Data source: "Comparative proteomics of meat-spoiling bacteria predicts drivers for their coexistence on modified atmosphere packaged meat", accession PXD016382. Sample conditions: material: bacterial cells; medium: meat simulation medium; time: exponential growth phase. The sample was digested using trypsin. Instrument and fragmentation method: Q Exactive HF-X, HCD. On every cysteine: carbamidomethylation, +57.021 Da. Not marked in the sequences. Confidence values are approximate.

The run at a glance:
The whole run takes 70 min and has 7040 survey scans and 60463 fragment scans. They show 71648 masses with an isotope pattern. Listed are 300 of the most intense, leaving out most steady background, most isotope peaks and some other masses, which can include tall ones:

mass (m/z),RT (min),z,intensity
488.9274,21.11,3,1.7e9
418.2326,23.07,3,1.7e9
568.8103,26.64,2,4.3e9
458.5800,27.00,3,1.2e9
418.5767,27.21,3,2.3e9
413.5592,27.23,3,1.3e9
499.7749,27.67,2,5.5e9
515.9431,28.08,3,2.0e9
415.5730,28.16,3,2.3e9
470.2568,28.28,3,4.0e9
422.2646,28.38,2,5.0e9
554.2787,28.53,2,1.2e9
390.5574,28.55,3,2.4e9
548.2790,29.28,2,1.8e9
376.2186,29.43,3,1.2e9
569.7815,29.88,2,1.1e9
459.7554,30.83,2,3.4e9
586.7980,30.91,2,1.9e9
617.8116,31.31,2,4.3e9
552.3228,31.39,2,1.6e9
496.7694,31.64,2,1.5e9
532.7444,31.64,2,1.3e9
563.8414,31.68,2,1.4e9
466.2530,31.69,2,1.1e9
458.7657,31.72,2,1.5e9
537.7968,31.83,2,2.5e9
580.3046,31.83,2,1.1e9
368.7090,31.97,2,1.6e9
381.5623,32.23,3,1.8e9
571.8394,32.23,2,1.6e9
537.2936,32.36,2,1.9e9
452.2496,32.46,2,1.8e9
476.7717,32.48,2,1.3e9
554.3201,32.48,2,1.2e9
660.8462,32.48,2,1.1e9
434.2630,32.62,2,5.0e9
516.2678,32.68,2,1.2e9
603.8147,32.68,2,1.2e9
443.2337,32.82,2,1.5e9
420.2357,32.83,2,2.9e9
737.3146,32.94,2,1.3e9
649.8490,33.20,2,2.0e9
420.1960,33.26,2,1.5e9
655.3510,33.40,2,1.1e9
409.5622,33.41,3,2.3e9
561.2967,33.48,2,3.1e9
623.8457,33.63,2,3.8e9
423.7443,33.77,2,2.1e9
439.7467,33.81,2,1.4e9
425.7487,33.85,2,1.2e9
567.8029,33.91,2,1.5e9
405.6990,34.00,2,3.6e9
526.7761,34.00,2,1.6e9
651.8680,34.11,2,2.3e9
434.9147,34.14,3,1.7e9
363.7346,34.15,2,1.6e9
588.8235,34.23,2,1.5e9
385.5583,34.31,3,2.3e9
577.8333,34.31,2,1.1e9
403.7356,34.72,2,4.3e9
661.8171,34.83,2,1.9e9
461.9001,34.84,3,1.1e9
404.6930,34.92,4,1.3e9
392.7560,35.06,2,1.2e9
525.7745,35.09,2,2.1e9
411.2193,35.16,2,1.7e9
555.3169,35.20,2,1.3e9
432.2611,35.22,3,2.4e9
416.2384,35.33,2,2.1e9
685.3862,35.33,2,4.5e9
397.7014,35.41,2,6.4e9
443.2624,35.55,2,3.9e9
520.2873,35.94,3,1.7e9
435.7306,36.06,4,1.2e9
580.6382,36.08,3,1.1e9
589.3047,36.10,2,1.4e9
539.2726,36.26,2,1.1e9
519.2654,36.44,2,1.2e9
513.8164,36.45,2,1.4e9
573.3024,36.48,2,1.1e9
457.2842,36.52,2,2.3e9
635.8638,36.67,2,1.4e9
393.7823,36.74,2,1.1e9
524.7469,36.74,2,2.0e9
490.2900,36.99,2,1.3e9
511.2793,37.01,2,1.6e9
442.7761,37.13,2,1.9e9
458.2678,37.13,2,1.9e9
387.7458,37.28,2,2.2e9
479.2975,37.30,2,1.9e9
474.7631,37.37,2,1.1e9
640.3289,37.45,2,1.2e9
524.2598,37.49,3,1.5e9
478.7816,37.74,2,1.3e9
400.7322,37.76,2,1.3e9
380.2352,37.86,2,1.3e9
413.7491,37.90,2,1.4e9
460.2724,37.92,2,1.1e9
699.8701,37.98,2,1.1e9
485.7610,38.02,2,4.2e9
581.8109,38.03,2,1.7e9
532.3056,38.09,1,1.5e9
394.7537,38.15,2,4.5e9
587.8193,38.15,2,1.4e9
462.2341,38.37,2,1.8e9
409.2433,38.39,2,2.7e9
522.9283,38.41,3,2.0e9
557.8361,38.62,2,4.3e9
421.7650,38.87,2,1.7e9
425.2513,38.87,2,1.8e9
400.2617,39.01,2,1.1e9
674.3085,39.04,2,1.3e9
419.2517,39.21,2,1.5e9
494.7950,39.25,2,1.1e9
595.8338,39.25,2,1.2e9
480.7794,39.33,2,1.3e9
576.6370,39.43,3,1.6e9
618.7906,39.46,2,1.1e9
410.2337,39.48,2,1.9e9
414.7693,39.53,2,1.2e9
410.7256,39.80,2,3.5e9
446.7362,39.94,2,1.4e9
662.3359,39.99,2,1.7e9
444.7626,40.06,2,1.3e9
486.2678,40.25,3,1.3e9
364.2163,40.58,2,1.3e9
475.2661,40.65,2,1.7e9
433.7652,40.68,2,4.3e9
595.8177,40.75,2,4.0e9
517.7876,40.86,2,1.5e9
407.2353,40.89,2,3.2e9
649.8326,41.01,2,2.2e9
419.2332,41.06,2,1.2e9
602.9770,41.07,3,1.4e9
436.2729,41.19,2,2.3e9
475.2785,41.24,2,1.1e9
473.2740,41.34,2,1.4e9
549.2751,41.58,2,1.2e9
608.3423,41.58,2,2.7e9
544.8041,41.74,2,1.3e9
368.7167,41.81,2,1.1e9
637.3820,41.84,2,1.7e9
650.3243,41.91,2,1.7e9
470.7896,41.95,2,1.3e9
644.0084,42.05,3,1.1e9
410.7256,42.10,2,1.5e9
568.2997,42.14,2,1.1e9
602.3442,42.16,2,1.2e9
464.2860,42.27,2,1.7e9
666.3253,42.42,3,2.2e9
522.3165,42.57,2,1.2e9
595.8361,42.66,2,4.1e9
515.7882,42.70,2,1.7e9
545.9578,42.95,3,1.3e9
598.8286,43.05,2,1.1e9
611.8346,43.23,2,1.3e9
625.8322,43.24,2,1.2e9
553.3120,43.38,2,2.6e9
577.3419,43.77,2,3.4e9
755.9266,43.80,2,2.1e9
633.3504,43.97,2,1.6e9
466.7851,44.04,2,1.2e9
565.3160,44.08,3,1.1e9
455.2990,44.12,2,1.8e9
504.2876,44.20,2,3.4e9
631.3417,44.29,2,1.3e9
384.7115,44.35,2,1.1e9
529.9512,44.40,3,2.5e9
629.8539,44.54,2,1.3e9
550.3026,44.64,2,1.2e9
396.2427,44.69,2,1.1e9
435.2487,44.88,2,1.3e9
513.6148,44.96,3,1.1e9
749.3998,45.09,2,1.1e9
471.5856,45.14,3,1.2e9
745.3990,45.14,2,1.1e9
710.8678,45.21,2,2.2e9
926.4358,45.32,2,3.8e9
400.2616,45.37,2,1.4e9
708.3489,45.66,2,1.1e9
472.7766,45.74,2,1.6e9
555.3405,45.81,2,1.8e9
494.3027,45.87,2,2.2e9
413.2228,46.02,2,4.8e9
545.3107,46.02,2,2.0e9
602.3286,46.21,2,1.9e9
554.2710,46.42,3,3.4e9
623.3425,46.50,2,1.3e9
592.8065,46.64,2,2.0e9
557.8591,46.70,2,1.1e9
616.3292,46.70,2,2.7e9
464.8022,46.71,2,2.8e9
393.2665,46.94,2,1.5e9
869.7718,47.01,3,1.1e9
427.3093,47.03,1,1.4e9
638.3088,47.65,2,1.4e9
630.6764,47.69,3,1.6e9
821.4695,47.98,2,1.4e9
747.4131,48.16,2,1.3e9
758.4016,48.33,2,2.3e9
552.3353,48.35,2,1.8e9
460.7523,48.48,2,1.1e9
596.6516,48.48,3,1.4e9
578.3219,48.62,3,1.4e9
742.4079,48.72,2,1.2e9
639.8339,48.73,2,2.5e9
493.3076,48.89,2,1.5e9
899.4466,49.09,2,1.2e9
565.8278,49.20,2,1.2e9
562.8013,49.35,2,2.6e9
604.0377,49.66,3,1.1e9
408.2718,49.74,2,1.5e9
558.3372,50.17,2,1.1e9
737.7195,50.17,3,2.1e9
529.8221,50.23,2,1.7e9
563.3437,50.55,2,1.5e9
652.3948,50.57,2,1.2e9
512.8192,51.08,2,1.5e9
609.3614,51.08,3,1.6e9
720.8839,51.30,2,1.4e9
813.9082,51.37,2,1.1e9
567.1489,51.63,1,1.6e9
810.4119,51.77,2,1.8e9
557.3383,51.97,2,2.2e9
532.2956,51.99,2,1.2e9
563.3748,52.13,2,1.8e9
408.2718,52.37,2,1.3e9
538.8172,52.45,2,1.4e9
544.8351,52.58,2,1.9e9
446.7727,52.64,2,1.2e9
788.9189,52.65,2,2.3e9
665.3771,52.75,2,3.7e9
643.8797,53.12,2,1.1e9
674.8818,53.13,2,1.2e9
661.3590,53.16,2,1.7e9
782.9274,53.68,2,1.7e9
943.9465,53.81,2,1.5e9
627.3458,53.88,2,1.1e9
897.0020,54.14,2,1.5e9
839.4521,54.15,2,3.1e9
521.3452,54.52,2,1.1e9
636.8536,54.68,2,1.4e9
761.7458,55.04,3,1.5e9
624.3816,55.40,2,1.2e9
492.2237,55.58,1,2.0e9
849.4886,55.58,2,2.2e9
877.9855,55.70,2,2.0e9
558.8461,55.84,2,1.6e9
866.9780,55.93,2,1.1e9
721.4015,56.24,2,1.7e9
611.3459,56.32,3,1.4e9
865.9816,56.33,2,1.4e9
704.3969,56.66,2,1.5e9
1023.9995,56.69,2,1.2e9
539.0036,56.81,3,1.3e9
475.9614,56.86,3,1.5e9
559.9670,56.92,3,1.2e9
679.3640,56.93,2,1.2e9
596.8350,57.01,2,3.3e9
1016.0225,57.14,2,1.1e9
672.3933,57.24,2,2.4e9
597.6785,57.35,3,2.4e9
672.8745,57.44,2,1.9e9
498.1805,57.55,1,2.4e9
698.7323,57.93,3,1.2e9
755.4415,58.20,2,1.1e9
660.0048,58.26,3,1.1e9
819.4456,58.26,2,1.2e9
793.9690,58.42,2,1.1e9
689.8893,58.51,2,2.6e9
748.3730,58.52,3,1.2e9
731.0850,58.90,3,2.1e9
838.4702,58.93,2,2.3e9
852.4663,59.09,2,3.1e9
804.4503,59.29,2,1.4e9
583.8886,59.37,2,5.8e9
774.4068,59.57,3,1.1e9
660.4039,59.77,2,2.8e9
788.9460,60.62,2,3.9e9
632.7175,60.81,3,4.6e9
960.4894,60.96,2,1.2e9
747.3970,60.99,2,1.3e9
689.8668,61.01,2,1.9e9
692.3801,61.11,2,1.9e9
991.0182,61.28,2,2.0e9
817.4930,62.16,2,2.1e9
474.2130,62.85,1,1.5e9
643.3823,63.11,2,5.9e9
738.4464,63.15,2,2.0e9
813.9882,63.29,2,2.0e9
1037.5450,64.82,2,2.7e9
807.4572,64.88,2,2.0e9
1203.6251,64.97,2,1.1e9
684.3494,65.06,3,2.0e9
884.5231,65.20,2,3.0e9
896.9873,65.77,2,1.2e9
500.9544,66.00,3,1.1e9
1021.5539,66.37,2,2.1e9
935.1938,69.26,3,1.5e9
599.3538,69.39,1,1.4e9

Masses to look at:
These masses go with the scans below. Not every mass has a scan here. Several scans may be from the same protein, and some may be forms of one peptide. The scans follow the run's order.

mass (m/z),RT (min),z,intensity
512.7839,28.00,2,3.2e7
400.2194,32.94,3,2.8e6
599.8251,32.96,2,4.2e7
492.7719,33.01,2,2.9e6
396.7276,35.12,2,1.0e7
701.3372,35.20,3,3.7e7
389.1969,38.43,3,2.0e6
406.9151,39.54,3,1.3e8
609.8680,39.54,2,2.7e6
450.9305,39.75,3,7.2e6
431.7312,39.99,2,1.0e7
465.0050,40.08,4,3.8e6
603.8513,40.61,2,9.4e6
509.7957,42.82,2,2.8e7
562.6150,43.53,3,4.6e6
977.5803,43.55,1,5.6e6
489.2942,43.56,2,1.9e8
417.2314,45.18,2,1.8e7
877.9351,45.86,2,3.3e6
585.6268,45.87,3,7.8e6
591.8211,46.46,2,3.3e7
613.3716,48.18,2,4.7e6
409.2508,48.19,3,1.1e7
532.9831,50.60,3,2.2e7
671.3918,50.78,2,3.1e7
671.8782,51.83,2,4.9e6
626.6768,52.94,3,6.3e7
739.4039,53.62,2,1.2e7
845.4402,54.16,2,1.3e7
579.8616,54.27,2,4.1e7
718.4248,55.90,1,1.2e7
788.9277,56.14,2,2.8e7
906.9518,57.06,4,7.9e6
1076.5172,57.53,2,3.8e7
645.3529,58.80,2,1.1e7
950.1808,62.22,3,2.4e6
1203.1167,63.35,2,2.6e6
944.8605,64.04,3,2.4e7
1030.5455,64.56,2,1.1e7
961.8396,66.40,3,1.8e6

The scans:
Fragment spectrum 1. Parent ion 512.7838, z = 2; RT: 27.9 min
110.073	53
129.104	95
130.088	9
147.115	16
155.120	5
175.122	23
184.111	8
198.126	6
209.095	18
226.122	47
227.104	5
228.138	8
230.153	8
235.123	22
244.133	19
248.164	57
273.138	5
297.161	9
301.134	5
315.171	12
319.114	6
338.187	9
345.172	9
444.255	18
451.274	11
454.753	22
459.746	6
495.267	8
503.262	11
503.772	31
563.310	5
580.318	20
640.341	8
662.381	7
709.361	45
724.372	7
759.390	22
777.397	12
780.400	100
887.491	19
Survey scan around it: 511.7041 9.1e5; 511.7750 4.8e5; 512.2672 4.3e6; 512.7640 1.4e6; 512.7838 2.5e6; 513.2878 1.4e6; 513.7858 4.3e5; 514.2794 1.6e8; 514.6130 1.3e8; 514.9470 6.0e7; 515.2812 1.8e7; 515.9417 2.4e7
Fragment annotation:
- 147.115: y1
- 248.164: y2
- 563.310: y5
- 662.381: y6
- 887.491: y8
- 444.255: y8^2
- 235.123: b2
- 777.397: b7
- 129.104: y1-H2O
- 130.088: y1-NH3
- 230.153: y2-H2O
- 345.172: b3-H2O
- 759.390: b7-H2O
- 503.772: p-H2O^2
- 640.341: int. PQVSID
- 110.073: imm. H
Best hit: HPQVSIDTK (confident, 99%)
Likely co-fragmented peptide: DKAEEIYR (2+, m/z 512.27): y1 175.122, b2 244.133, b3 315.171, y2 338.187, y3 451.274, y4 580.318, y5 709.361, y6 780.400

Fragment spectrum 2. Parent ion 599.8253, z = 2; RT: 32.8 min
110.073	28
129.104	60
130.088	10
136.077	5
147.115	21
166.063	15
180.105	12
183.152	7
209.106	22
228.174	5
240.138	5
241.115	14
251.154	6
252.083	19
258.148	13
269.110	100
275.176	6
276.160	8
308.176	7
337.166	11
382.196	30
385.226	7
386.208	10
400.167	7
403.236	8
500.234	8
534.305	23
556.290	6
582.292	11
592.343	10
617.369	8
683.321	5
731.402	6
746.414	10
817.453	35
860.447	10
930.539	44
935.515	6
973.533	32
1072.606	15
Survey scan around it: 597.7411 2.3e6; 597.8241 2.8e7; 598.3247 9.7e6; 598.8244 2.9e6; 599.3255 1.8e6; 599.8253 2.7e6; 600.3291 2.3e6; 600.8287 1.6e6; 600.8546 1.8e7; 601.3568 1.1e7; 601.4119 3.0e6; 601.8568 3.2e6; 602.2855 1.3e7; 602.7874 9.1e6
Fragment annotation:
- 147.115: y1
- 275.176: y2
- 403.236: y3
- 617.369: y5
- 746.414: y6
- 817.453: y7
- 930.539: y8
- 534.305: y9^2
- 269.110: b2
- 382.196: b3
- 683.321: b6
- 129.104: y1-H2O
- 130.088: y1-NH3
- 258.148: y2-NH3
- 385.226: y3-H2O
- 386.208: y3-NH3
- 241.115: a2
- 251.154: int. HL
- 110.073: imm. H
Best hit: MHLAETIQQK (confident, 99%)

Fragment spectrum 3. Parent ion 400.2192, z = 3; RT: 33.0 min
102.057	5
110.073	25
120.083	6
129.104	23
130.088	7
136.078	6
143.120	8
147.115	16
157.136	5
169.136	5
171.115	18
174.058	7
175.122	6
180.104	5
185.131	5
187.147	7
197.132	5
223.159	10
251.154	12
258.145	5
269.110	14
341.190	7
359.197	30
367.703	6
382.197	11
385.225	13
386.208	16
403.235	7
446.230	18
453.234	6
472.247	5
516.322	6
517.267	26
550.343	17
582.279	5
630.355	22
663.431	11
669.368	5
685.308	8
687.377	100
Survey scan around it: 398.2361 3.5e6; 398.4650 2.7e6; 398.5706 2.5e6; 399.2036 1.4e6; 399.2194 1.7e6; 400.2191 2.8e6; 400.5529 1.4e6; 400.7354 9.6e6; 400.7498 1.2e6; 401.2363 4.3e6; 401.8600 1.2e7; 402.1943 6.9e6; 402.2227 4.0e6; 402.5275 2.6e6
Same neutral mass as scan 2, in a different charge state and at about the same time. Recurring here: scan 2's b2, b3, y1 and y3.
Fragment annotation:
- 147.115: y1
- 403.235: y3
- 516.322: y4
- 269.110: b2
- 382.197: b3
- 453.234: b4
- 582.279: b5
- 129.104: y1-H2O
- 130.088: y1-NH3
- 258.145: y2-NH3
- 385.225: y3-H2O
- 386.208: y3-NH3
- 472.247: int. ETIQ
- 102.057: imm. E
- 110.073: imm. H
Best hit: MHLAETIQQK (confident, 99%)
Likely co-fragmented peptide: IGLASPDK (2+, m/z 400.74): b2 171.115, y3 359.197, y4 446.230, y5 517.267, y6 630.355, y7 687.377

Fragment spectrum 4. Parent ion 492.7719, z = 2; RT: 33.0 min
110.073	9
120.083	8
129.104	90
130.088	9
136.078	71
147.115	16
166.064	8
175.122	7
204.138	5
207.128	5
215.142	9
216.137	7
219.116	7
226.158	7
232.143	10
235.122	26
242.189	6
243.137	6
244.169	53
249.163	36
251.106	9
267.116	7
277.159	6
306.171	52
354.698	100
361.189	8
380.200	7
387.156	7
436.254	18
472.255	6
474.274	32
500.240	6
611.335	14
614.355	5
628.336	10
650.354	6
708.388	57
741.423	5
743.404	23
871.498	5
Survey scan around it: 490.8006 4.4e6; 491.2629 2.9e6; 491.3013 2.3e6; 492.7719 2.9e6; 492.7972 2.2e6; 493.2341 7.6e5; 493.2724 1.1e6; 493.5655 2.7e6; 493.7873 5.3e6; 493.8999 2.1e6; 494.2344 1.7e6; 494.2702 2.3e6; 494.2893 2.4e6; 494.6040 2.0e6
Fragment annotation:
- 175.122: y1
- 232.143: y2
- 361.189: y3
- 474.274: y4
- 611.335: y5
- 306.171: y5^2
- 708.388: y6
- 354.698: y6^2
- 277.159: b2
- 249.163: a2
- 207.128: int. PH-CO
- 215.142: int. IE-CO
- 235.122: int. PH
- 243.137: int. IE
- 380.200: int. HIE
- 110.073: imm. H
- 136.078: imm. Y
Best hit: LYPHIEGR (fairly confident, 95%)

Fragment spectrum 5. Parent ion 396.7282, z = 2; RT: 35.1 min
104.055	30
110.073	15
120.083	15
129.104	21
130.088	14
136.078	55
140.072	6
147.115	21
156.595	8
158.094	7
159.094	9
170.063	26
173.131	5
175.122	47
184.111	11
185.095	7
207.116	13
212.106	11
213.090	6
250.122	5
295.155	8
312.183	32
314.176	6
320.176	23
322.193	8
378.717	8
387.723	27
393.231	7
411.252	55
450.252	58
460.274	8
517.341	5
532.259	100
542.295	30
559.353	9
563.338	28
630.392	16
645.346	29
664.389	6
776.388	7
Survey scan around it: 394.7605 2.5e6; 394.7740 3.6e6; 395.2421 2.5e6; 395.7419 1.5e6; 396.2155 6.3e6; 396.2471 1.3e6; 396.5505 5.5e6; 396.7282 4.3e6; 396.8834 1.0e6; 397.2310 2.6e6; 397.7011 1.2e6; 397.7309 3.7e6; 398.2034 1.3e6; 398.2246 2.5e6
Fragment annotation:
- 175.122: y1
- 322.193: y2
- 393.231: y3
- 450.252: y4
- 563.338: y5
- 664.389: y6
- 158.094: y1-NH3
- 212.106: b2-H2O
- 213.090: b2-NH3
- 387.723: p-H2O^2
- 120.083: imm. F
Best hit: QTIGAFR (confident, 99%)
Likely co-fragmented peptide: RYPDLMVHR (3+, m/z 396.22): y2 312.183, b2 320.176, y3 411.252, b4 532.259, y4 542.295, b5 645.346, b6 776.388

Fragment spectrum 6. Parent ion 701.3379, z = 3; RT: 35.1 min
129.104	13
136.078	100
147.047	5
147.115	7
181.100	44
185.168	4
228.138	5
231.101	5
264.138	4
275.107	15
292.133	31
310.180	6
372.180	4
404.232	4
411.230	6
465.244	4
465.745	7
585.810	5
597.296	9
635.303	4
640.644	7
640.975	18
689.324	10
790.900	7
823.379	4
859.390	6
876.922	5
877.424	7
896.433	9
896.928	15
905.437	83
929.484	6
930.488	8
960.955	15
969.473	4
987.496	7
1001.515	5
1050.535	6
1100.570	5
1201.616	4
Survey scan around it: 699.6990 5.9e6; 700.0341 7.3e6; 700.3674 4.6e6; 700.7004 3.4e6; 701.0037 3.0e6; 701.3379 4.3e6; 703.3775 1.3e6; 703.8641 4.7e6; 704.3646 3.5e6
Fragment annotation:
- 147.115: y1
- 310.180: y2
- 411.230: y3
- 597.296: y5
- 859.390: y7
- 987.496: y8
- 1100.570: y9
- 1201.616: y10
- 790.900: y14^2
- 876.922: y16^2
- 905.437: y17^2
- 292.133: b2
- 129.104: y1-H2O
- 969.473: y8-H2O
- 896.433: y17-H2O^2
- 896.928: y17-NH3^2
- 960.955: y18-NH3^2
- 275.107: b2-NH3
- 264.138: a2
- 231.101: int. ET
- 136.078: imm. Y
- 877.424: y16^2+i
Best hit: YQGGDNAGHTIKFDGETYK picked at isotope +1 (confident, 99%)

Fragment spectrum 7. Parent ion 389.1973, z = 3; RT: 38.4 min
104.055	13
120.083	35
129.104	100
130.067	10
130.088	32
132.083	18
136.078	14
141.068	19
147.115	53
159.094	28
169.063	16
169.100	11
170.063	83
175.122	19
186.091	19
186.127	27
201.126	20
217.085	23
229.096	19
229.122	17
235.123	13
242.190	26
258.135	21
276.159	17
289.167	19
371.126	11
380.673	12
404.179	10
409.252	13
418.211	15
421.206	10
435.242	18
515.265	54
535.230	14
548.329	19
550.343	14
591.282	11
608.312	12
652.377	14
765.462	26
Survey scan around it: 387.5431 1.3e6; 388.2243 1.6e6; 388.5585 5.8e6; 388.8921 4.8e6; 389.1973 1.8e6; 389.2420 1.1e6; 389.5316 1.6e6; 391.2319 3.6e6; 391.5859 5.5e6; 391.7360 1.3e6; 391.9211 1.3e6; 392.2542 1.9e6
Fragment annotation:
- 175.122: y1
- 289.167: y2
- 418.211: y3
- 515.265: y4
- 258.135: y4^2
- 421.206: b3
- 104.055: imm. M
- 159.094: imm. W
Best hit: WPHMVPENR (confident, 99%)

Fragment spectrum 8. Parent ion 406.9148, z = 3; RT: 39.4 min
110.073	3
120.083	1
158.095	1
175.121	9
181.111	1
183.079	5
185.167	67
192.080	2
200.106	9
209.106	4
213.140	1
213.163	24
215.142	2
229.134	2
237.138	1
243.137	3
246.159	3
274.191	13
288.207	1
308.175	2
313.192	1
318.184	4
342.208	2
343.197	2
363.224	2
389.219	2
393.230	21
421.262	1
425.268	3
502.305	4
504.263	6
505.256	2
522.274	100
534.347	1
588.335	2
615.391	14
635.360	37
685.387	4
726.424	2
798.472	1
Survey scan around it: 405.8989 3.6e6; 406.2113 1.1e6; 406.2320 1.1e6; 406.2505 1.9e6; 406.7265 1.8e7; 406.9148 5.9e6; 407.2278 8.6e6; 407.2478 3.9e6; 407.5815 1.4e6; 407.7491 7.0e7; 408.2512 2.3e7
Fragment annotation:
- 175.121: y1
- 288.207: y2
- 425.268: y3
- 213.140: y3^2
- 588.335: y4
- 685.387: y5
- 343.197: y5^2
- 798.472: y6
- 209.106: b2
- 308.175: b3
- 421.262: b4
- 534.347: b5
- 158.095: y1-NH3
- 181.111: a2
- 110.073: imm. H
Best hit: AHVILPYHIR (fairly confident, 90%)
Likely co-fragmented peptide: AQLIDVR (2+, m/z 407.75): b2 200.106, y2 274.191, b3 313.192, y3 389.219, y4 502.305, y5 615.391

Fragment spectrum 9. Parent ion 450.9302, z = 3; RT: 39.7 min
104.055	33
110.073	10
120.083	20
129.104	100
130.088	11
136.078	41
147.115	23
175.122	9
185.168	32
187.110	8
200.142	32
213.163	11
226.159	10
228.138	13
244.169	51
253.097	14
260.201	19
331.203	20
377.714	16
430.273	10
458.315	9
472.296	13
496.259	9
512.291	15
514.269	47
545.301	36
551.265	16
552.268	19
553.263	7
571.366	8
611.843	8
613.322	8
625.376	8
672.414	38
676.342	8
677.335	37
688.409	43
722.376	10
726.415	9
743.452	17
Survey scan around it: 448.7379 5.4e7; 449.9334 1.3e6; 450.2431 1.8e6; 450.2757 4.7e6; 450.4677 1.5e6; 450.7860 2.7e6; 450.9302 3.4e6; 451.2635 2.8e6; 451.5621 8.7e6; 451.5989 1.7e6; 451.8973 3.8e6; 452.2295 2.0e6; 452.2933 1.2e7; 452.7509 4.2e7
Fragment annotation:
- 147.115: y1
- 260.201: y2
- 512.291: y4
- 625.376: y5
- 611.843: y11^2
- 226.159: b2
- 613.322: b6
- 726.415: b7
- 129.104: y1-H2O
- 130.088: y1-NH3
- 104.055: imm. M
- 110.073: imm. H
Best hit: KPAGMQLIHDLK (confident, 99%)
Likely co-fragmented peptide: ERLDYMDVSPK (3+, m/z 451.56): y2 244.169, y3 331.203, y4 430.273, b4 514.269, y5 545.301, y6 676.342, b5 677.335

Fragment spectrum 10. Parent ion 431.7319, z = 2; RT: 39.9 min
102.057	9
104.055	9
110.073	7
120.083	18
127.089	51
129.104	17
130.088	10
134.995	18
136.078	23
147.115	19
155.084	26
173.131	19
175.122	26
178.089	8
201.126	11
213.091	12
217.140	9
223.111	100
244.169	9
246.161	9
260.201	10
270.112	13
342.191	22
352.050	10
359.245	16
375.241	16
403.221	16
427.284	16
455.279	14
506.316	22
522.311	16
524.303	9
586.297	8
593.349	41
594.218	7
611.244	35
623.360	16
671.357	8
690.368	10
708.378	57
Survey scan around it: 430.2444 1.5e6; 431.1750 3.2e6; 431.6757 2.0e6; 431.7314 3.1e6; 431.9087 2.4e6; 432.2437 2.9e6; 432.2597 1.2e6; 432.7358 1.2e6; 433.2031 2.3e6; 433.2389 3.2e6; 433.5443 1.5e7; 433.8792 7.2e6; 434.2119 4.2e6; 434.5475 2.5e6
Fragment annotation:
- 175.122: y1
- 246.161: y2
- 359.245: y3
- 506.316: y4
- 593.349: y5
- 708.378: y6
- 403.221: y7^2
- 155.084: b2
- 270.112: b3
- 690.368: y6-H2O
- 127.089: a2
- 120.083: imm. F
Best hit: GPDSFLAR (confident, 99%)
Likely co-fragmented peptide: RGAGISETFTVR (3+, m/z 431.91): b4 342.191, y3 375.241, b5 455.279, y4 522.311, y5 623.360, b7 671.357

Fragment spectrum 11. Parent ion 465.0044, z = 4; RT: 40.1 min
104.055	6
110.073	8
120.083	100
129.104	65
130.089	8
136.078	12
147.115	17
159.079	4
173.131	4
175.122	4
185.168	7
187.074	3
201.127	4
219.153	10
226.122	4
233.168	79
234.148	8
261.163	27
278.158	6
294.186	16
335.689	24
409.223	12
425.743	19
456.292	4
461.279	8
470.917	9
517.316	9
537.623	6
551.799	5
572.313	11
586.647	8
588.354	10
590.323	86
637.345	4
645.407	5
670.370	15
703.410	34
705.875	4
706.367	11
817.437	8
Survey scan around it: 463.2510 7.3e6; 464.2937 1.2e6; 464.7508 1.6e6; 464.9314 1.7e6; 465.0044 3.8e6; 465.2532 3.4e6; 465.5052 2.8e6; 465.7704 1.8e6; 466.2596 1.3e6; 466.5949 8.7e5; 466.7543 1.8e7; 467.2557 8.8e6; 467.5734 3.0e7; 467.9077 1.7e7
Fragment annotation:
- 147.115: y1
- 278.158: y2
- 817.437: y8
- 409.223: y8^2
- 637.345: y12^2
- 705.875: y13^2
- 470.917: y13^3
- 537.623: y15^3
- 586.647: y16^3
- 129.104: y1-H2O
- 130.089: y1-NH3
- 219.153: a2
- 104.055: imm. M
- 110.073: imm. H
- 120.083: imm. F
Best hit: VFSLHDVKNPQSGAVMK (fairly confident, 90%)

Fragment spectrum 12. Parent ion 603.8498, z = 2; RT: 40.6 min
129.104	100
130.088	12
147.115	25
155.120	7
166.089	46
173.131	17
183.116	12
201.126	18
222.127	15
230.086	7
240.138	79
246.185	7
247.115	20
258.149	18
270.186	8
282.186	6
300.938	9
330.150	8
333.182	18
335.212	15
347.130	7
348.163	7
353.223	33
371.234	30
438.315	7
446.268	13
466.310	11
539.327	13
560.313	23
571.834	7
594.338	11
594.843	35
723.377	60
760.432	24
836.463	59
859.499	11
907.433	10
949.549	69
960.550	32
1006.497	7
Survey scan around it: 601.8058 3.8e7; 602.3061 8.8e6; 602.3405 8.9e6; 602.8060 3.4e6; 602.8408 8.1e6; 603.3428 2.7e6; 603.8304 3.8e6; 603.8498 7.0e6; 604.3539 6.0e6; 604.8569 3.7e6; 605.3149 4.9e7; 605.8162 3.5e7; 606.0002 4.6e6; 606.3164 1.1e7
Fragment annotation:
- 147.115: y1
- 333.182: y3
- 446.268: y4
- 560.313: y5
- 723.377: y6
- 836.463: y7
- 949.549: y8
- 539.327: y9^2
- 258.149: b2
- 371.234: b3
- 129.104: y1-H2O
- 130.088: y1-NH3
- 240.138: b2-H2O
- 353.223: b3-H2O
- 466.310: b4-H2O
- 594.843: p-H2O^2
Best hit: EKLLYNLGEK (confident, 99%)

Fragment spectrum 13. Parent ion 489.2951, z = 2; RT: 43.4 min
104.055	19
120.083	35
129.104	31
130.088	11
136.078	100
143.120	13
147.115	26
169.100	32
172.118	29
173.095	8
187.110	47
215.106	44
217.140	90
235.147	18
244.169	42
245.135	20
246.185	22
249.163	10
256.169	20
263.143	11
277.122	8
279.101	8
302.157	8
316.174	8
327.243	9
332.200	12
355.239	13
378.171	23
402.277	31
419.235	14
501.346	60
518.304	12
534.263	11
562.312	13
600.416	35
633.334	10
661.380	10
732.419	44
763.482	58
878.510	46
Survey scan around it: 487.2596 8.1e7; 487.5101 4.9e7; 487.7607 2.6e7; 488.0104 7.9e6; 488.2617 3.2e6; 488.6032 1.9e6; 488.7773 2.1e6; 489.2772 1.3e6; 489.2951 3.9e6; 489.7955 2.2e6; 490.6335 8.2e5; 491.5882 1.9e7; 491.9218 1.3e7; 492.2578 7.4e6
Fragment annotation:
- 147.115: y1
- 246.185: y2
- 402.277: y4
- 501.346: y5
- 600.416: y6
- 763.482: y7
- 878.510: y8
- 215.106: b2
- 378.171: b3
- 633.334: b6
- 129.104: y1-H2O
- 130.088: y1-NH3
- 327.243: y3-H2O
- 187.110: a2
- 235.147: int. YV-CO
- 256.169: int. VVG
- 263.143: int. YV
- 279.101: int. DY
- 355.239: int. VVGV
- 419.235: int. YVVG
- 136.078: imm. Y
Best hit: VDYVVGVVK (confident, 99%)

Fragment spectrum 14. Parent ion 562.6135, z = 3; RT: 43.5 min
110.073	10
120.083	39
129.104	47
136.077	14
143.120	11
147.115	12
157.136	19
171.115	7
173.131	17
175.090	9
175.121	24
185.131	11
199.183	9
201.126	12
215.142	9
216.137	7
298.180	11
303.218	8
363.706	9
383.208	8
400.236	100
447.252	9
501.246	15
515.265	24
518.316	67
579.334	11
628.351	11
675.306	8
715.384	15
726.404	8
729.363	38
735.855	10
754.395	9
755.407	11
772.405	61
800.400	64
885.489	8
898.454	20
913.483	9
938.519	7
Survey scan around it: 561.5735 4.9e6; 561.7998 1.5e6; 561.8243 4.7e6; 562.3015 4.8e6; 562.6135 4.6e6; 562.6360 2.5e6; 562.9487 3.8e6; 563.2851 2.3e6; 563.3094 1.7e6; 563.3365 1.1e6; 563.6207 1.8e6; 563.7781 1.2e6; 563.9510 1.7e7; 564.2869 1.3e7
Fragment annotation:
- 175.121: y1
- 303.218: y2
- 579.334: y4
- 726.404: y5
- 363.706: y5^2
- 898.454: y7
- 735.855: y12^2
- 216.137: b2
- 675.306: b6
- 120.083: imm. F
Best hit: SKEDQSLGDFFEKR (fairly confident, 90%)
Likely co-fragmented peptide: TRQDIDALGSLDPQR (3+, m/z 562.30): y3 400.236, b4 501.246, y4 515.265, y5 628.351, y6 715.384, b6 729.363, y7 772.405, b7 800.400, y8 885.489, b8 913.483

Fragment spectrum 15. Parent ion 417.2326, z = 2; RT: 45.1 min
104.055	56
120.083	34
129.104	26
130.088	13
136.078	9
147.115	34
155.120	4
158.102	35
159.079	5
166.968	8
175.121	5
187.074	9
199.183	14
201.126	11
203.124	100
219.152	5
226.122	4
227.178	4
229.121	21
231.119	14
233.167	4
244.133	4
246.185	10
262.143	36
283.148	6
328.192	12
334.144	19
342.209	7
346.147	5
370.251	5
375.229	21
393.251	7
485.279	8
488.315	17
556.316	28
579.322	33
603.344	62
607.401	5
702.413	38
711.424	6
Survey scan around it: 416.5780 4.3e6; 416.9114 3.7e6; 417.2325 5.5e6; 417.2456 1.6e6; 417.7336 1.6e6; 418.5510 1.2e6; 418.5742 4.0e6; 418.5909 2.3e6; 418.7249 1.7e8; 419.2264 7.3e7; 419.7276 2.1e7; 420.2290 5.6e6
Fragment annotation:
- 147.115: y1
- 262.143: y2
- 375.229: y3
- 488.315: y4
- 603.344: y5
- 702.413: y6
- 231.119: b2
- 346.147: b3
- 129.104: y1-H2O
- 130.088: y1-NH3
- 244.133: y2-H2O
- 203.124: a2
- 199.183: int. LL-CO
- 201.126: int. DL-CO
- 227.178: int. LL
- 229.121: int. DL
- 328.192: int. VDL
- 342.209: int. DLL
- 104.055: imm. M
Best hit: MVDLLDK (confident, 99%)
Likely co-fragmented peptide: KQIDALGEFVK (3+, m/z 416.58): y2 246.185, b3 370.251, b4 485.279, b5 556.316, y5 579.322

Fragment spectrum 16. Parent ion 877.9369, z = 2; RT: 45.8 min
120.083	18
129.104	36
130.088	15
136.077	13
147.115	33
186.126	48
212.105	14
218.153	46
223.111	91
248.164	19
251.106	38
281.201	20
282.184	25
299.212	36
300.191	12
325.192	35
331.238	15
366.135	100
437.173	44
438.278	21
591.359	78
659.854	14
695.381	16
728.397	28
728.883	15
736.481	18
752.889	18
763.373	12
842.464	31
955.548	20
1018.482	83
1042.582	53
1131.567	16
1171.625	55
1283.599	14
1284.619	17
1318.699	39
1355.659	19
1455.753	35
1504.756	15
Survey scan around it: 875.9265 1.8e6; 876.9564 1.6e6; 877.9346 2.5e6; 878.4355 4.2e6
Fragment annotation:
- 147.115: y1
- 218.153: y2
- 331.238: y3
- 591.359: y5
- 842.464: y7
- 955.548: y8
- 1042.582: y9
- 1171.625: y10
- 1318.699: y11
- 659.854: y11^2
- 1504.756: y13
- 752.889: y13^2
- 251.106: b2
- 366.135: b3
- 437.173: b4
- 129.104: y1-H2O
- 130.088: y1-NH3
- 223.111: a2
- 120.083: imm. F
- 136.077: imm. Y
Best hit: SYDAFESINHPYIAK (confident, 99%)

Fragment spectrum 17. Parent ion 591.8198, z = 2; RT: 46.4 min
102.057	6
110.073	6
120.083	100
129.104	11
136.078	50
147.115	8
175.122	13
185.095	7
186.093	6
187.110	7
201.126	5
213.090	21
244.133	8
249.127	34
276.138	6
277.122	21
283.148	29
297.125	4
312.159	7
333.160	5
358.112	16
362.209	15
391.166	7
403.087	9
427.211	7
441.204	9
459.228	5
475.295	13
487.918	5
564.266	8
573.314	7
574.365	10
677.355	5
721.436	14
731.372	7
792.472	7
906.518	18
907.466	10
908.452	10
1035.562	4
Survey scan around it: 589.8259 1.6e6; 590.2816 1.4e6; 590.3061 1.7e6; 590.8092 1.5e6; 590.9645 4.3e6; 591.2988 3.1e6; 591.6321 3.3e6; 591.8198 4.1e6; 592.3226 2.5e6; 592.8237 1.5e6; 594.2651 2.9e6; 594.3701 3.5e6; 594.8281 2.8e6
Fragment annotation:
- 147.115: y1
- 362.209: y3
- 475.295: y4
- 574.365: y5
- 721.436: y6
- 792.472: y7
- 906.518: y8
- 1035.562: y9
- 277.122: b2
- 391.166: b3
- 129.104: y1-H2O
- 249.127: a2
- 201.126: int. LS
- 333.160: int. NAF
- 102.057: imm. E
- 120.083: imm. F
Best hit: FENAFVLSQK (confident, 99%)

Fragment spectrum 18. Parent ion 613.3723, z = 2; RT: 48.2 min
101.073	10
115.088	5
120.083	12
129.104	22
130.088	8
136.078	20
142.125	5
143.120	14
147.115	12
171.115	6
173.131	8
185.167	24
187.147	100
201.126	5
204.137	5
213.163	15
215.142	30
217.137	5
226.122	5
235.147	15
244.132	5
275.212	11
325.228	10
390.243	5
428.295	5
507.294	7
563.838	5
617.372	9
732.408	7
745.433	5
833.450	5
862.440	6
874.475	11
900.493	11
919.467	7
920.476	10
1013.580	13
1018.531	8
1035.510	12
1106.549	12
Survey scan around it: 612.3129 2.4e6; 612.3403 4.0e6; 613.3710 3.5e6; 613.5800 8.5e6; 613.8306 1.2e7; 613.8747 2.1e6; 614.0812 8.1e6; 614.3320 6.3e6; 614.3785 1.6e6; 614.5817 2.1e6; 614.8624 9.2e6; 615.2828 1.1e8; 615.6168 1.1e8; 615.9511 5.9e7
Fragment annotation:
- 147.115: y1
- 900.493: y7
- 1013.580: y8
- 507.294: y8^2
- 563.838: y9^2
- 213.163: b2
- 129.104: y1-H2O
- 130.088: y1-NH3
- 390.243: y3-NH3
- 185.167: a2
- 120.083: imm. F
- 136.078: imm. Y
Best hit: VLISDKYLFK (fairly confident, 90%)
Likely co-fragmented peptide: TIVYGLDKDAVGIADSTDNIDKK (4+, m/z 613.58): b2 215.142, y2 275.212, y5 617.372, y7 833.450, y8 920.476, y9 1035.510, y10 1106.549

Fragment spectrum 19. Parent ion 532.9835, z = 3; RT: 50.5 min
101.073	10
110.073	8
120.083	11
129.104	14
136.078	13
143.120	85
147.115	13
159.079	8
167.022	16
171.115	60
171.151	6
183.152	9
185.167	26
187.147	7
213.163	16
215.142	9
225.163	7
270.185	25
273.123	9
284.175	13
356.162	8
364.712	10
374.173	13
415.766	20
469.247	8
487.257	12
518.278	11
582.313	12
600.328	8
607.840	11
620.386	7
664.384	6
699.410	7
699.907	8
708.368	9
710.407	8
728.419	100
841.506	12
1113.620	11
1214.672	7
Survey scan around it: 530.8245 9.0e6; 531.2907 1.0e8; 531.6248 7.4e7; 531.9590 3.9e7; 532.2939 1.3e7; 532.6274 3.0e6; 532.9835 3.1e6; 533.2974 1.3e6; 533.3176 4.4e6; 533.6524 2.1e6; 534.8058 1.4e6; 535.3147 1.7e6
Fragment annotation:
- 147.115: y1
- 284.175: y2
- 518.278: y4
- 728.419: y6
- 364.712: y6^2
- 841.506: y7
- 1113.620: y10
- 1214.672: y11
- 607.840: y11^2
- 664.384: y12^2
- 171.115: b2
- 270.185: b3
- 129.104: y1-H2O
- 710.407: y6-H2O
- 143.120: a2
- 159.079: int. TG
- 185.167: int. VL-CO
- 187.147: int. LT-CO
- 213.163: int. VL
- 215.142: int. LT
- 273.123: int. GSQ
- 374.173: int. TGSQ
- 582.313: int. PLSFH
- 101.073: imm. Q
- 110.073: imm. H
- 120.083: imm. F
Best hit: AVVLTGSQIPLSFHK (confident, 99%)

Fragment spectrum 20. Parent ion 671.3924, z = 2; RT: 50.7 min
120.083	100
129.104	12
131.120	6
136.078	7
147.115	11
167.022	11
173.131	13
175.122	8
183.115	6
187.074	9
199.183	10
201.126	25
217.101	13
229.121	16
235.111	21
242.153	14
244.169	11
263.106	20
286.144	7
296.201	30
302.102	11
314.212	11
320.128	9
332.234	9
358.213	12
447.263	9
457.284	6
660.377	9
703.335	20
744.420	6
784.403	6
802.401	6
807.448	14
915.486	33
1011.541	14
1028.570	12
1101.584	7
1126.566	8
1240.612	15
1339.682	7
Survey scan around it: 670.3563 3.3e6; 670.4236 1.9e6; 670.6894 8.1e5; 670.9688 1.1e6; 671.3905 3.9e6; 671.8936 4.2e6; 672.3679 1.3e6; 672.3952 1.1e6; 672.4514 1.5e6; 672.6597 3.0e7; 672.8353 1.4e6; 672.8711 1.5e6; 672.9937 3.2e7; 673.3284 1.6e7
Fragment annotation:
- 147.115: y1
- 244.169: y2
- 358.213: y3
- 457.284: y4
- 744.420: y7
- 915.486: y9
- 1028.570: y10
- 201.126: b2
- 314.212: b3
- 129.104: y1-H2O
- 1011.541: y10-NH3
- 183.115: b2-H2O
- 296.201: b3-H2O
- 173.131: a2
Best hit: LSIIGNGMVVNPK (confident, 99%)

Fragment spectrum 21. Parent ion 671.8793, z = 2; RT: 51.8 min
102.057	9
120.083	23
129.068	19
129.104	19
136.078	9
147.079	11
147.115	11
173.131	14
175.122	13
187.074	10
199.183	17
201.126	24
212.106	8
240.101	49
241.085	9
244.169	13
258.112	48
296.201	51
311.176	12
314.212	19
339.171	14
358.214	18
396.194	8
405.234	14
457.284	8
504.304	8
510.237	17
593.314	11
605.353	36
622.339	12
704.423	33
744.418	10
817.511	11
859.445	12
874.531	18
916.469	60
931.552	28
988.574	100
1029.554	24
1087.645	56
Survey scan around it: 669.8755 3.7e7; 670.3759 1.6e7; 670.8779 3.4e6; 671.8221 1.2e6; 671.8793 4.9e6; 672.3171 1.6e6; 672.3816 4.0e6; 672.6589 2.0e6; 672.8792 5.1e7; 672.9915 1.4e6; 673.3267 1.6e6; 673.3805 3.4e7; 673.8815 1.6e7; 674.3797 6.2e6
Relative to scan 20, this peptide measures about 0.97 Da heavier. The peaks in common include scan 20's b2, b3, y1, y2, y3, y4 and y7. Moved by the same mass: that scan's y9 to 916.469, y10 to 1029.554.
Fragment annotation:
- 147.115: y1
- 244.169: y2
- 358.214: y3
- 457.284: y4
- 744.418: y7
- 859.445: y8
- 916.469: y9
- 1029.554: y10
- 201.126: b2
- 314.212: b3
- 129.104: y1-H2O
- 296.201: b3-H2O
- 173.131: a2
- 311.176: int. VNP
Best hit: LSIIGN(+0.98)GMVVNPK (confident, 99%)

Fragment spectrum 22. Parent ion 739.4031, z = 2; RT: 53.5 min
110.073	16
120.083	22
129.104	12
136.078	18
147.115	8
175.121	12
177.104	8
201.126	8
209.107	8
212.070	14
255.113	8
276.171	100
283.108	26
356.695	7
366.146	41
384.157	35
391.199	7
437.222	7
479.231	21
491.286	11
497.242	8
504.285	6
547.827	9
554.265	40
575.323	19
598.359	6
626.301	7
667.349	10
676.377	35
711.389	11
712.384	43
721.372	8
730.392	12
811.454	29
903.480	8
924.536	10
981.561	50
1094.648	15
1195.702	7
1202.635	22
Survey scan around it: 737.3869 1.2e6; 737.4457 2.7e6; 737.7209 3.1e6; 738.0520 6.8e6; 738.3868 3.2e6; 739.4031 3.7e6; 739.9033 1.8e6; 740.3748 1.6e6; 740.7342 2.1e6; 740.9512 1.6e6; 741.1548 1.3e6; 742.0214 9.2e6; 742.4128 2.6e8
Fragment annotation:
- 175.121: y1
- 276.171: b2
- 391.199: b3
- 1202.635: b11
- 730.392: p-H2O^2
- 120.083: imm. F
Best hit: KFDRLGGGEEITR (tentative, 40%)

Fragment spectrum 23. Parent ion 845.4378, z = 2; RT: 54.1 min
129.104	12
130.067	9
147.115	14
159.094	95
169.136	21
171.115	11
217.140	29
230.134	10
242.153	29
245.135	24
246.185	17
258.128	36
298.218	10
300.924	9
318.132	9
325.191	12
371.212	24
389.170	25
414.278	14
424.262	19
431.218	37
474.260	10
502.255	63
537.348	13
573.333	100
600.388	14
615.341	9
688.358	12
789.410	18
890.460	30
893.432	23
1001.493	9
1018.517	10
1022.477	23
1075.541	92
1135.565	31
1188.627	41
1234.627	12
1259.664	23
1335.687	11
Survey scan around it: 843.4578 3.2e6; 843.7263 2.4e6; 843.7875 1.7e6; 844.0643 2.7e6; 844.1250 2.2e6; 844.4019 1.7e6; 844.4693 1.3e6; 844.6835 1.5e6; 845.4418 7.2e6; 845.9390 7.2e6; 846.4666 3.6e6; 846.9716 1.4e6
Fragment annotation:
- 147.115: y1
- 246.185: y2
- 573.333: y5
- 688.358: y6
- 789.410: y7
- 890.460: y8
- 1018.517: y9
- 1075.541: y10
- 1188.627: y11
- 1259.664: y12
- 245.135: b2
- 431.218: b3
- 502.255: b4
- 615.341: b5
- 129.104: y1-H2O
- 1001.493: y9-NH3
- 217.140: a2
- 474.260: a4
- 171.115: int. LG
- 230.134: int. WA-CO
- 242.153: int. ALG
- 258.128: int. WA
- 318.132: int. MW
- 371.212: int. WAL
- 389.170: int. MWA
- 159.094: imm. W
Best hit: LMWALGQTTDPTEVK (fairly confident, 90%)

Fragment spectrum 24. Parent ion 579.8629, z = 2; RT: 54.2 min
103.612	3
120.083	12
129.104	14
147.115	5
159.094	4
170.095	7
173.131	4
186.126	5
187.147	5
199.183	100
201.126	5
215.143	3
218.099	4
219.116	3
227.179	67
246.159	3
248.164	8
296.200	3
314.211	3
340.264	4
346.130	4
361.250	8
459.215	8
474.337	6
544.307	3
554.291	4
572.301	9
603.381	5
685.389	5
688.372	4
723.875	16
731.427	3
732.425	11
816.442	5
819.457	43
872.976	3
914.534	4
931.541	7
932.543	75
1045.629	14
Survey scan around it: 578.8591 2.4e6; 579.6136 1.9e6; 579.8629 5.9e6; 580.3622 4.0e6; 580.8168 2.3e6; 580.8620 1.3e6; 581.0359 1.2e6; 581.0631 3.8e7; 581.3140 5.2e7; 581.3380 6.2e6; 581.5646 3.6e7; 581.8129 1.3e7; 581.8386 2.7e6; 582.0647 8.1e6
Fragment annotation:
- 147.115: y1
- 248.164: y2
- 361.250: y3
- 474.337: y4
- 603.381: y5
- 732.425: y6
- 819.457: y7
- 932.543: y8
- 1045.629: y9
- 227.179: b2
- 340.264: b3
- 685.389: b6
- 129.104: y1-H2O
- 914.534: y8-H2O
- 199.183: a2
- 173.131: int. LS-CO
- 187.147: int. LT-CO
- 201.126: int. LS
- 215.143: int. LT
- 296.200: int. LLS-H2O
- 314.211: int. LLS
- 346.130: int. SEE
- 459.215: int. LSEE
Best hit: ILLSEELLTK (confident, 99%)

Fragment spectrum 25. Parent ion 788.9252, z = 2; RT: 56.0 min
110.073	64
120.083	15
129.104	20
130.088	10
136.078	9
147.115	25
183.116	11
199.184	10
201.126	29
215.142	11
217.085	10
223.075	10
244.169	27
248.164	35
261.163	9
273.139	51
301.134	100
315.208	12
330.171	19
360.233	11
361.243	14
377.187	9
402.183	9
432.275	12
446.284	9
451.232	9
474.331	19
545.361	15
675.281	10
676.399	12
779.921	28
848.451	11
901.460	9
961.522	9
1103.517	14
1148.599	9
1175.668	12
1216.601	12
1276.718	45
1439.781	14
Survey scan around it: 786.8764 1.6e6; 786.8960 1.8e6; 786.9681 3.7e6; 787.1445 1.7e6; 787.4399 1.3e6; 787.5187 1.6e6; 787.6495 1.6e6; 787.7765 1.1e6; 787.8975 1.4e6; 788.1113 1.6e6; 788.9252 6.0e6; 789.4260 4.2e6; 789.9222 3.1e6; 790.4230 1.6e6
Fragment annotation:
- 147.115: y1
- 248.164: y2
- 474.331: y4
- 676.399: y6
- 1175.668: y11
- 1276.718: y12
- 1439.781: y13
- 301.134: b2
- 402.183: b3
- 675.281: b6
- 901.460: b8
- 451.232: b8^2
- 1103.517: b10
- 1216.601: b11
- 129.104: y1-H2O
- 130.088: y1-NH3
- 273.139: a2
- 779.921: p-H2O^2
- 183.116: int. IS-H2O
- 201.126: int. IS
- 215.142: int. IT
- 110.073: imm. H
- 136.078: imm. Y
Best hit: HYTTGDLISDLITK (confident, 99%)

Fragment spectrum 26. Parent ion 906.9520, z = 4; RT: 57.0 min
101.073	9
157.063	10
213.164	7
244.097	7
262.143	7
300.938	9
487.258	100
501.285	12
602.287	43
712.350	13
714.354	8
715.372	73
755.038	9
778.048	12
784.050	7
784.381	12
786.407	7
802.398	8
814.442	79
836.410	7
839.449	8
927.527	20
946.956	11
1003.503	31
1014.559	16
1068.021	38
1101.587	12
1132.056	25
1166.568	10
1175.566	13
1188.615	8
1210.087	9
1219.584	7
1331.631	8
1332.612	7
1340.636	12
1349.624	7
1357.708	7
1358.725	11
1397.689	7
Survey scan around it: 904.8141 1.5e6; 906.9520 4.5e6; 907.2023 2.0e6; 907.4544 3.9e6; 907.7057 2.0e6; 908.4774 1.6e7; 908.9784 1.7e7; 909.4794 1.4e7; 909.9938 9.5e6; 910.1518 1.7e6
Fragment annotation:
- 262.143: y2
- 487.258: y4
- 602.287: y5
- 715.372: y6
- 814.442: y7
- 927.527: y8
- 1014.559: y9
- 1101.587: y10
- 946.956: b17^2
- 1003.503: b18^2
- 1068.021: b19^2
- 712.350: b19^3
- 1132.056: b20^2
- 755.038: b20^3
- 1175.566: b21^2
- 784.050: b21^3
- 1349.624: b25^2
- 1166.568: b21-H2O^2
- 1210.087: b22-H2O^2
- 1340.636: b25-H2O^2
- 213.164: int. LV
- 244.097: int. DQ
- 101.073: imm. Q
- 784.381: b21^3+i
Best hit: MATDQLHSLSDNELHSLLEQSSSSSLVIDPQDK (fairly confident, 90%)

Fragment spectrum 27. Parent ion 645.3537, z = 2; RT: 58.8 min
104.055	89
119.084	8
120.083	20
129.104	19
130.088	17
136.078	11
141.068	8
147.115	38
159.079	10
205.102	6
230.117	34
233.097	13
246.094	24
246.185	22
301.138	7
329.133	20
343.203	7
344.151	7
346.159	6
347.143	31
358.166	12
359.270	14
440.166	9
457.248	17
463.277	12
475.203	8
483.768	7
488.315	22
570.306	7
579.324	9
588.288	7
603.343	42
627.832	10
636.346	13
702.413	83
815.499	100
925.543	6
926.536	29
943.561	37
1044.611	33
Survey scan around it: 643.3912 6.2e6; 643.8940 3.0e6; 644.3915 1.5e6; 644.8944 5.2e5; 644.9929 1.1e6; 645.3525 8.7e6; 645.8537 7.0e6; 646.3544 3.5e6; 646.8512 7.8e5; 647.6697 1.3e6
Fragment annotation:
- 147.115: y1
- 246.185: y2
- 359.270: y3
- 488.315: y4
- 603.343: y5
- 702.413: y6
- 815.499: y7
- 943.561: y8
- 1044.611: y9
- 246.094: b3
- 347.143: b4
- 475.203: b5
- 588.288: b6
- 129.104: y1-H2O
- 130.088: y1-NH3
- 925.543: y8-H2O
- 926.536: y8-NH3
- 463.277: y8-H2O^2
- 579.324: y10-H2O^2
- 329.133: b4-H2O
- 636.346: p-H2O^2
- 205.102: int. MT-CO
- 230.117: int. TQ
- 233.097: int. MT
- 343.203: int. TQL
- 344.151: int. VDE
- 358.166: int. DEL
- 104.055: imm. M
Best hit: GGMTQLVDELVK (confident, 99%)

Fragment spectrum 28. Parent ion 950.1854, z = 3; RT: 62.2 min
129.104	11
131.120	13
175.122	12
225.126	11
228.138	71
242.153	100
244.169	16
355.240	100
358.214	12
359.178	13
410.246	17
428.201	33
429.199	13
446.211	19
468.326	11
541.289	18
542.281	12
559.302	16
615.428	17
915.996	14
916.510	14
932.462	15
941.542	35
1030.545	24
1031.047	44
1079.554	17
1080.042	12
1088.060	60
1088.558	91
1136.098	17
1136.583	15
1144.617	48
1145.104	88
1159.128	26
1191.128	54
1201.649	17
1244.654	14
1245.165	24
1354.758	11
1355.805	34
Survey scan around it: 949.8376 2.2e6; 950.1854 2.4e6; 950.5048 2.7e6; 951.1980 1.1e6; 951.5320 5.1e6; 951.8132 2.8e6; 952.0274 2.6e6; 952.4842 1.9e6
Fragment annotation:
- 244.169: y2
- 358.214: y3
- 932.462: y9
- 1191.128: y22^2
- 242.153: b2
- 355.240: b3
- 468.326: b4
- 129.104: y1-H2O
- 1159.128: y22-CH4SO^2
- 225.126: b2-NH3
- 410.246: int. VVNP
Best hit: LQLIPSGIFYDDKLSIIGN(+0.98)GM(+15.99)VVNPK (tentative, 55%)

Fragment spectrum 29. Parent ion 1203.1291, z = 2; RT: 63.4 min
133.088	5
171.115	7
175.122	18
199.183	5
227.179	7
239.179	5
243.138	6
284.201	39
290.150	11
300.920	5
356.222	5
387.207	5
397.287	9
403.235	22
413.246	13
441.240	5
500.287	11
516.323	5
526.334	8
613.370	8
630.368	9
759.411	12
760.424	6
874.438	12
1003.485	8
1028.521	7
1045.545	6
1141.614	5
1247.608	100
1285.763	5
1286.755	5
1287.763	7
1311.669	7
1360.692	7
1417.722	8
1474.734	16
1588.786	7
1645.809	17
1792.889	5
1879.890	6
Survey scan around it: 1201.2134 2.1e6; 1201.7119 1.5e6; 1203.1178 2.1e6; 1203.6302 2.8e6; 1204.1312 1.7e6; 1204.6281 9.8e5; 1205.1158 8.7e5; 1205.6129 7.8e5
Fragment annotation:
- 175.122: y1
- 290.150: y2
- 403.235: y3
- 516.323: y4
- 630.368: y5
- 759.411: y6
- 874.438: y7
- 1003.485: y8
- 1247.608: y10
- 1360.692: y11
- 1417.722: y12
- 1474.734: y13
- 1588.786: y14
- 1645.809: y15
- 1792.889: y16
- 171.115: b2
- 284.201: b3
- 397.287: b4
- 526.334: b5
- 613.370: b6
- 1045.545: b11
- 1028.521: b11-NH3
- 1141.614: b12-NH3
- 199.183: int. II-CO
- 227.179: int. II
- 243.138: int. IE
- 356.222: int. IIE
Best hit: GIIIESFGNGGLPFEDENILDR (fairly confident, 90%)

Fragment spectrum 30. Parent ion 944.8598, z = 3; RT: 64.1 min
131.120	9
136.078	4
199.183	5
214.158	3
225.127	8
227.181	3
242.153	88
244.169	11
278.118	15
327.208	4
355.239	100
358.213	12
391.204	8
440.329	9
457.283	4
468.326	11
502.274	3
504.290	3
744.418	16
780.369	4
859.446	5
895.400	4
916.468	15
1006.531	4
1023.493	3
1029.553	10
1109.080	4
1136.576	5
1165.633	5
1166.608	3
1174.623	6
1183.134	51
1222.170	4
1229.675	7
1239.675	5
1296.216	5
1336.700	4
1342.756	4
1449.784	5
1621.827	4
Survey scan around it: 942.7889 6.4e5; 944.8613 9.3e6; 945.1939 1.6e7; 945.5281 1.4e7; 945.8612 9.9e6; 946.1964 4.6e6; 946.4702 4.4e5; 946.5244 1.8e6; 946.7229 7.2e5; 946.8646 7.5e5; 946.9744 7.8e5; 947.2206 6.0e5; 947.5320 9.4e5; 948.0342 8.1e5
Relative to scan 21, the neutral mass is about 1489.81 Da heavier. The peaks in common include that scan's y2, y3, y4, y7, y8, y9 and y10.
Fragment annotation:
- 244.169: y2
- 358.213: y3
- 457.283: y4
- 744.418: y7
- 859.446: y8
- 916.468: y9
- 1029.553: y10
- 1229.675: y12
- 1342.756: y13
- 1183.134: y22^2
- 1239.675: y23^2
- 1296.216: y24^2
- 242.153: b2
- 355.239: b3
- 468.326: b4
- 1174.623: y22-NH3^2
- 225.127: b2-NH3
- 214.158: a2
- 440.329: a4
- 199.183: int. LI-CO
- 227.181: int. LI
- 502.274: int. PSGIF
- 136.078: imm. Y
Best hit: LQLIPSGIFYDDKLSIIGN(+0.98)GMVVNPK (fairly confident, 90%)

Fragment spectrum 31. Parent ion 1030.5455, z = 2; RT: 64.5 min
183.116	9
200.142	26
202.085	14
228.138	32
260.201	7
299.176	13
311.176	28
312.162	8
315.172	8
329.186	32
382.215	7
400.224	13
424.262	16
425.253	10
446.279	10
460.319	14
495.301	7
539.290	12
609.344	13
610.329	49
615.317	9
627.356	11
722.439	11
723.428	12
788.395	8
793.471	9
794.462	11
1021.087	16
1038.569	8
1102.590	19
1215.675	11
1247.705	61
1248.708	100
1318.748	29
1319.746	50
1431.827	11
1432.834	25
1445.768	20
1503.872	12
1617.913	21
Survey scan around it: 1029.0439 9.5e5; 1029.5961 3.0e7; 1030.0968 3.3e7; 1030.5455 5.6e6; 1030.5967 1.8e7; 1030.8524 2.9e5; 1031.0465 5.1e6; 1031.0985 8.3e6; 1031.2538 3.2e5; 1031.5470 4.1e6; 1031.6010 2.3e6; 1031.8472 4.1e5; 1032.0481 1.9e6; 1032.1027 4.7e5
Fragment annotation:
- 446.279: y4
- 1102.590: y10
- 1215.675: y11
- 1445.768: y13
- 202.085: b2
- 315.172: b3
- 615.317: b6
Best hit: SNLSNVTELADDELISLAR (fairly confident, 90%)
Likely co-fragmented peptide: QVTINALAPLGEEYVSILK (2+, m/z 1029.59): b2 228.138, y2 260.201, b3 329.186, y4 460.319, b6 627.356, y11 1247.705, y12 1318.748, y13 1431.827

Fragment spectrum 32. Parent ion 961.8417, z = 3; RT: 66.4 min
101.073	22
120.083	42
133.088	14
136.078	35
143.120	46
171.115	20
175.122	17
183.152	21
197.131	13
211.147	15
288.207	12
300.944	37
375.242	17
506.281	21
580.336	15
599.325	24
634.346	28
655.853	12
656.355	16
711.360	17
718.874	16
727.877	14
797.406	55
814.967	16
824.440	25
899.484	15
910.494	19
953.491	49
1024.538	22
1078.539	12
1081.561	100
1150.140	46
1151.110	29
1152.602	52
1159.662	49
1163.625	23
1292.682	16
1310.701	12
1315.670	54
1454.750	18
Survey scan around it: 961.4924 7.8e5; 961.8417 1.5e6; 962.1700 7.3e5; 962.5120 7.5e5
Fragment annotation:
- 175.122: y1
- 288.207: y2
- 375.242: y3
- 506.281: y4
- 634.346: y5
- 797.406: y6
- 910.494: y7
- 1024.538: y8
- 1081.561: y9
- 1152.602: y10
- 1315.670: y11
- 711.360: b6
- 824.440: b7
- 953.491: b8
- 1163.625: b10
- 1310.701: b11
- 655.853: b11^2
- 1454.750: b13
- 727.877: b13^2
- 1292.682: b11-H2O
- 718.874: b13-H2O^2
- 143.120: int. GI-CO
- 171.115: int. GI
- 183.152: int. PL-CO
- 211.147: int. PL
- 101.073: imm. Q
- 120.083: imm. F
- 136.078: imm. Y
- 656.355: b11^2+i
Best hit: EMVTHLIEPLFSGIYAGNLYQMSLR picked at isotope +1 (confident, 99%)

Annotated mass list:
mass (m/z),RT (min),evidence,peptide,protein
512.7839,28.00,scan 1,HPQVSIDTK,DUF2785 domain-containing protein (A0A291BXL7)
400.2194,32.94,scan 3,MHLAETIQQK,DUF2785 domain-containing protein (A0A291BXL7)
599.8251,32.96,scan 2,MHLAETIQQK,DUF2785 domain-containing protein (A0A291BXL7)
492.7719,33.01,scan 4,LYPHIEGR,DUF2785 domain-containing protein (A0A291BXL7)
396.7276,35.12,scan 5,QTIGAFR,hemG
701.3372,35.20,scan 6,YQGGDNAGHTIKFDGETYK picked at isotope +1,purA
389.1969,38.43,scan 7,WPHMVPENR,hemG
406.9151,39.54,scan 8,AHVILPYHIR,purA
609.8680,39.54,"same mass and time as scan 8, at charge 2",AHVILPYHIR,purA
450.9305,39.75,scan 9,KPAGMQLIHDLK,hemG
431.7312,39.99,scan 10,GPDSFLAR,hemG
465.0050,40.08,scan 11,VFSLHDVKNPQSGAVMK,ynaD
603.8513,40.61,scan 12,EKLLYNLGEK,purA
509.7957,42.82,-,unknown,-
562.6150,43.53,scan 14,SKEDQSLGDFFEKR,hemG
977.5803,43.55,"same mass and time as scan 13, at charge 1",VDYVVGVVK,purA
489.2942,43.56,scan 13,VDYVVGVVK,purA
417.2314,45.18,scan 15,MVDLLDK,purA
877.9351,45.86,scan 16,SYDAFESINHPYIAK,ansA
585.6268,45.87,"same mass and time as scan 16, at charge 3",SYDAFESINHPYIAK,ansA
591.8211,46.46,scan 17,FENAFVLSQK,DUF2785 domain-containing protein (A0A291BXL7)
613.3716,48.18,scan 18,VLISDKYLFK,DUF2785 domain-containing protein (A0A291BXL7)
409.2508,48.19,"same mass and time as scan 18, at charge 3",VLISDKYLFK,DUF2785 domain-containing protein (A0A291BXL7)
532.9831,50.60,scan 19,AVVLTGSQIPLSFHK,ansA
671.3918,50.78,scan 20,LSIIGNGMVVNPK,purA
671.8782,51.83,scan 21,LSIIGN(+0.98)GMVVNPK,purA
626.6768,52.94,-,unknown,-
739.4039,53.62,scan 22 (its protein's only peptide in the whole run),KFDRLGGGEEITR (only a guess),"hprK, if the peptide is right (rests on one peptide)"
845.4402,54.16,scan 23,LMWALGQTTDPTEVK,ansA
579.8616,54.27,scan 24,ILLSEELLTK,DUF2785 domain-containing protein (A0A291BXL7)
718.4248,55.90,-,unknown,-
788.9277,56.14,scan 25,HYTTGDLISDLITK,DUF2785 domain-containing protein (A0A291BXL7)
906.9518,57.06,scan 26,MATDQLHSLSDNELHSLLEQSSSSSLVIDPQDK,DUF2785 domain-containing protein (A0A291BXL7)
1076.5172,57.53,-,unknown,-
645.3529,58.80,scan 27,GGMTQLVDELVK,hemG
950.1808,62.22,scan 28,LQLIPSGIFYDDKLSIIGN(+0.98)GM(+15.99)VVNPK (uncertain),"purA, if the peptide is right"
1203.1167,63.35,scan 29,GIIIESFGNGGLPFEDENILDR,ansA
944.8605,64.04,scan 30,LQLIPSGIFYDDKLSIIGN(+0.98)GMVVNPK,purA
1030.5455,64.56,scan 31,SNLSNVTELADDELISLAR,hemG
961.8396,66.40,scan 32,EMVTHLIEPLFSGIYAGNLYQMSLR picked at isotope +1,hemG

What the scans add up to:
- Scans 1, 2, 3, 4, 17, 18, 24, 25 and 26: 8 peptides of DUF2785 domain-containing protein (CNY62_05780, A0A291BXL7). These scans cover residues 20-76, 90-99, 183-201, 227-234 and 263-272 of its 277 residues.
- Scans 5, 7, 9, 10, 14, 27, 31 and 32: 8 peptides of Coproporphyrinogen III oxidase (hemG, A0A1D2L3L6). These scans cover residues 55-74, 138-151, 155-179, 211-217, 221-232, 339-347 and 357-375 of its 451 residues.
- Scans 6, 8, 12, 13, 15, 20, 21 and 30: 7 peptides of Adenylosuccinate synthetase (purA, A0A1D2LGJ9). These scans cover residues 33-77, 102-111, 147-153, 158-167 and 258-266 of its 429 residues. Scan 28 may belong here too.
- Scans 16, 19, 23 and 29: 4 peptides of asparaginase (ansA, A0A1D2KG74). These scans cover residues 109-123, 165-179, 231-252 and 305-319 of its 340 residues.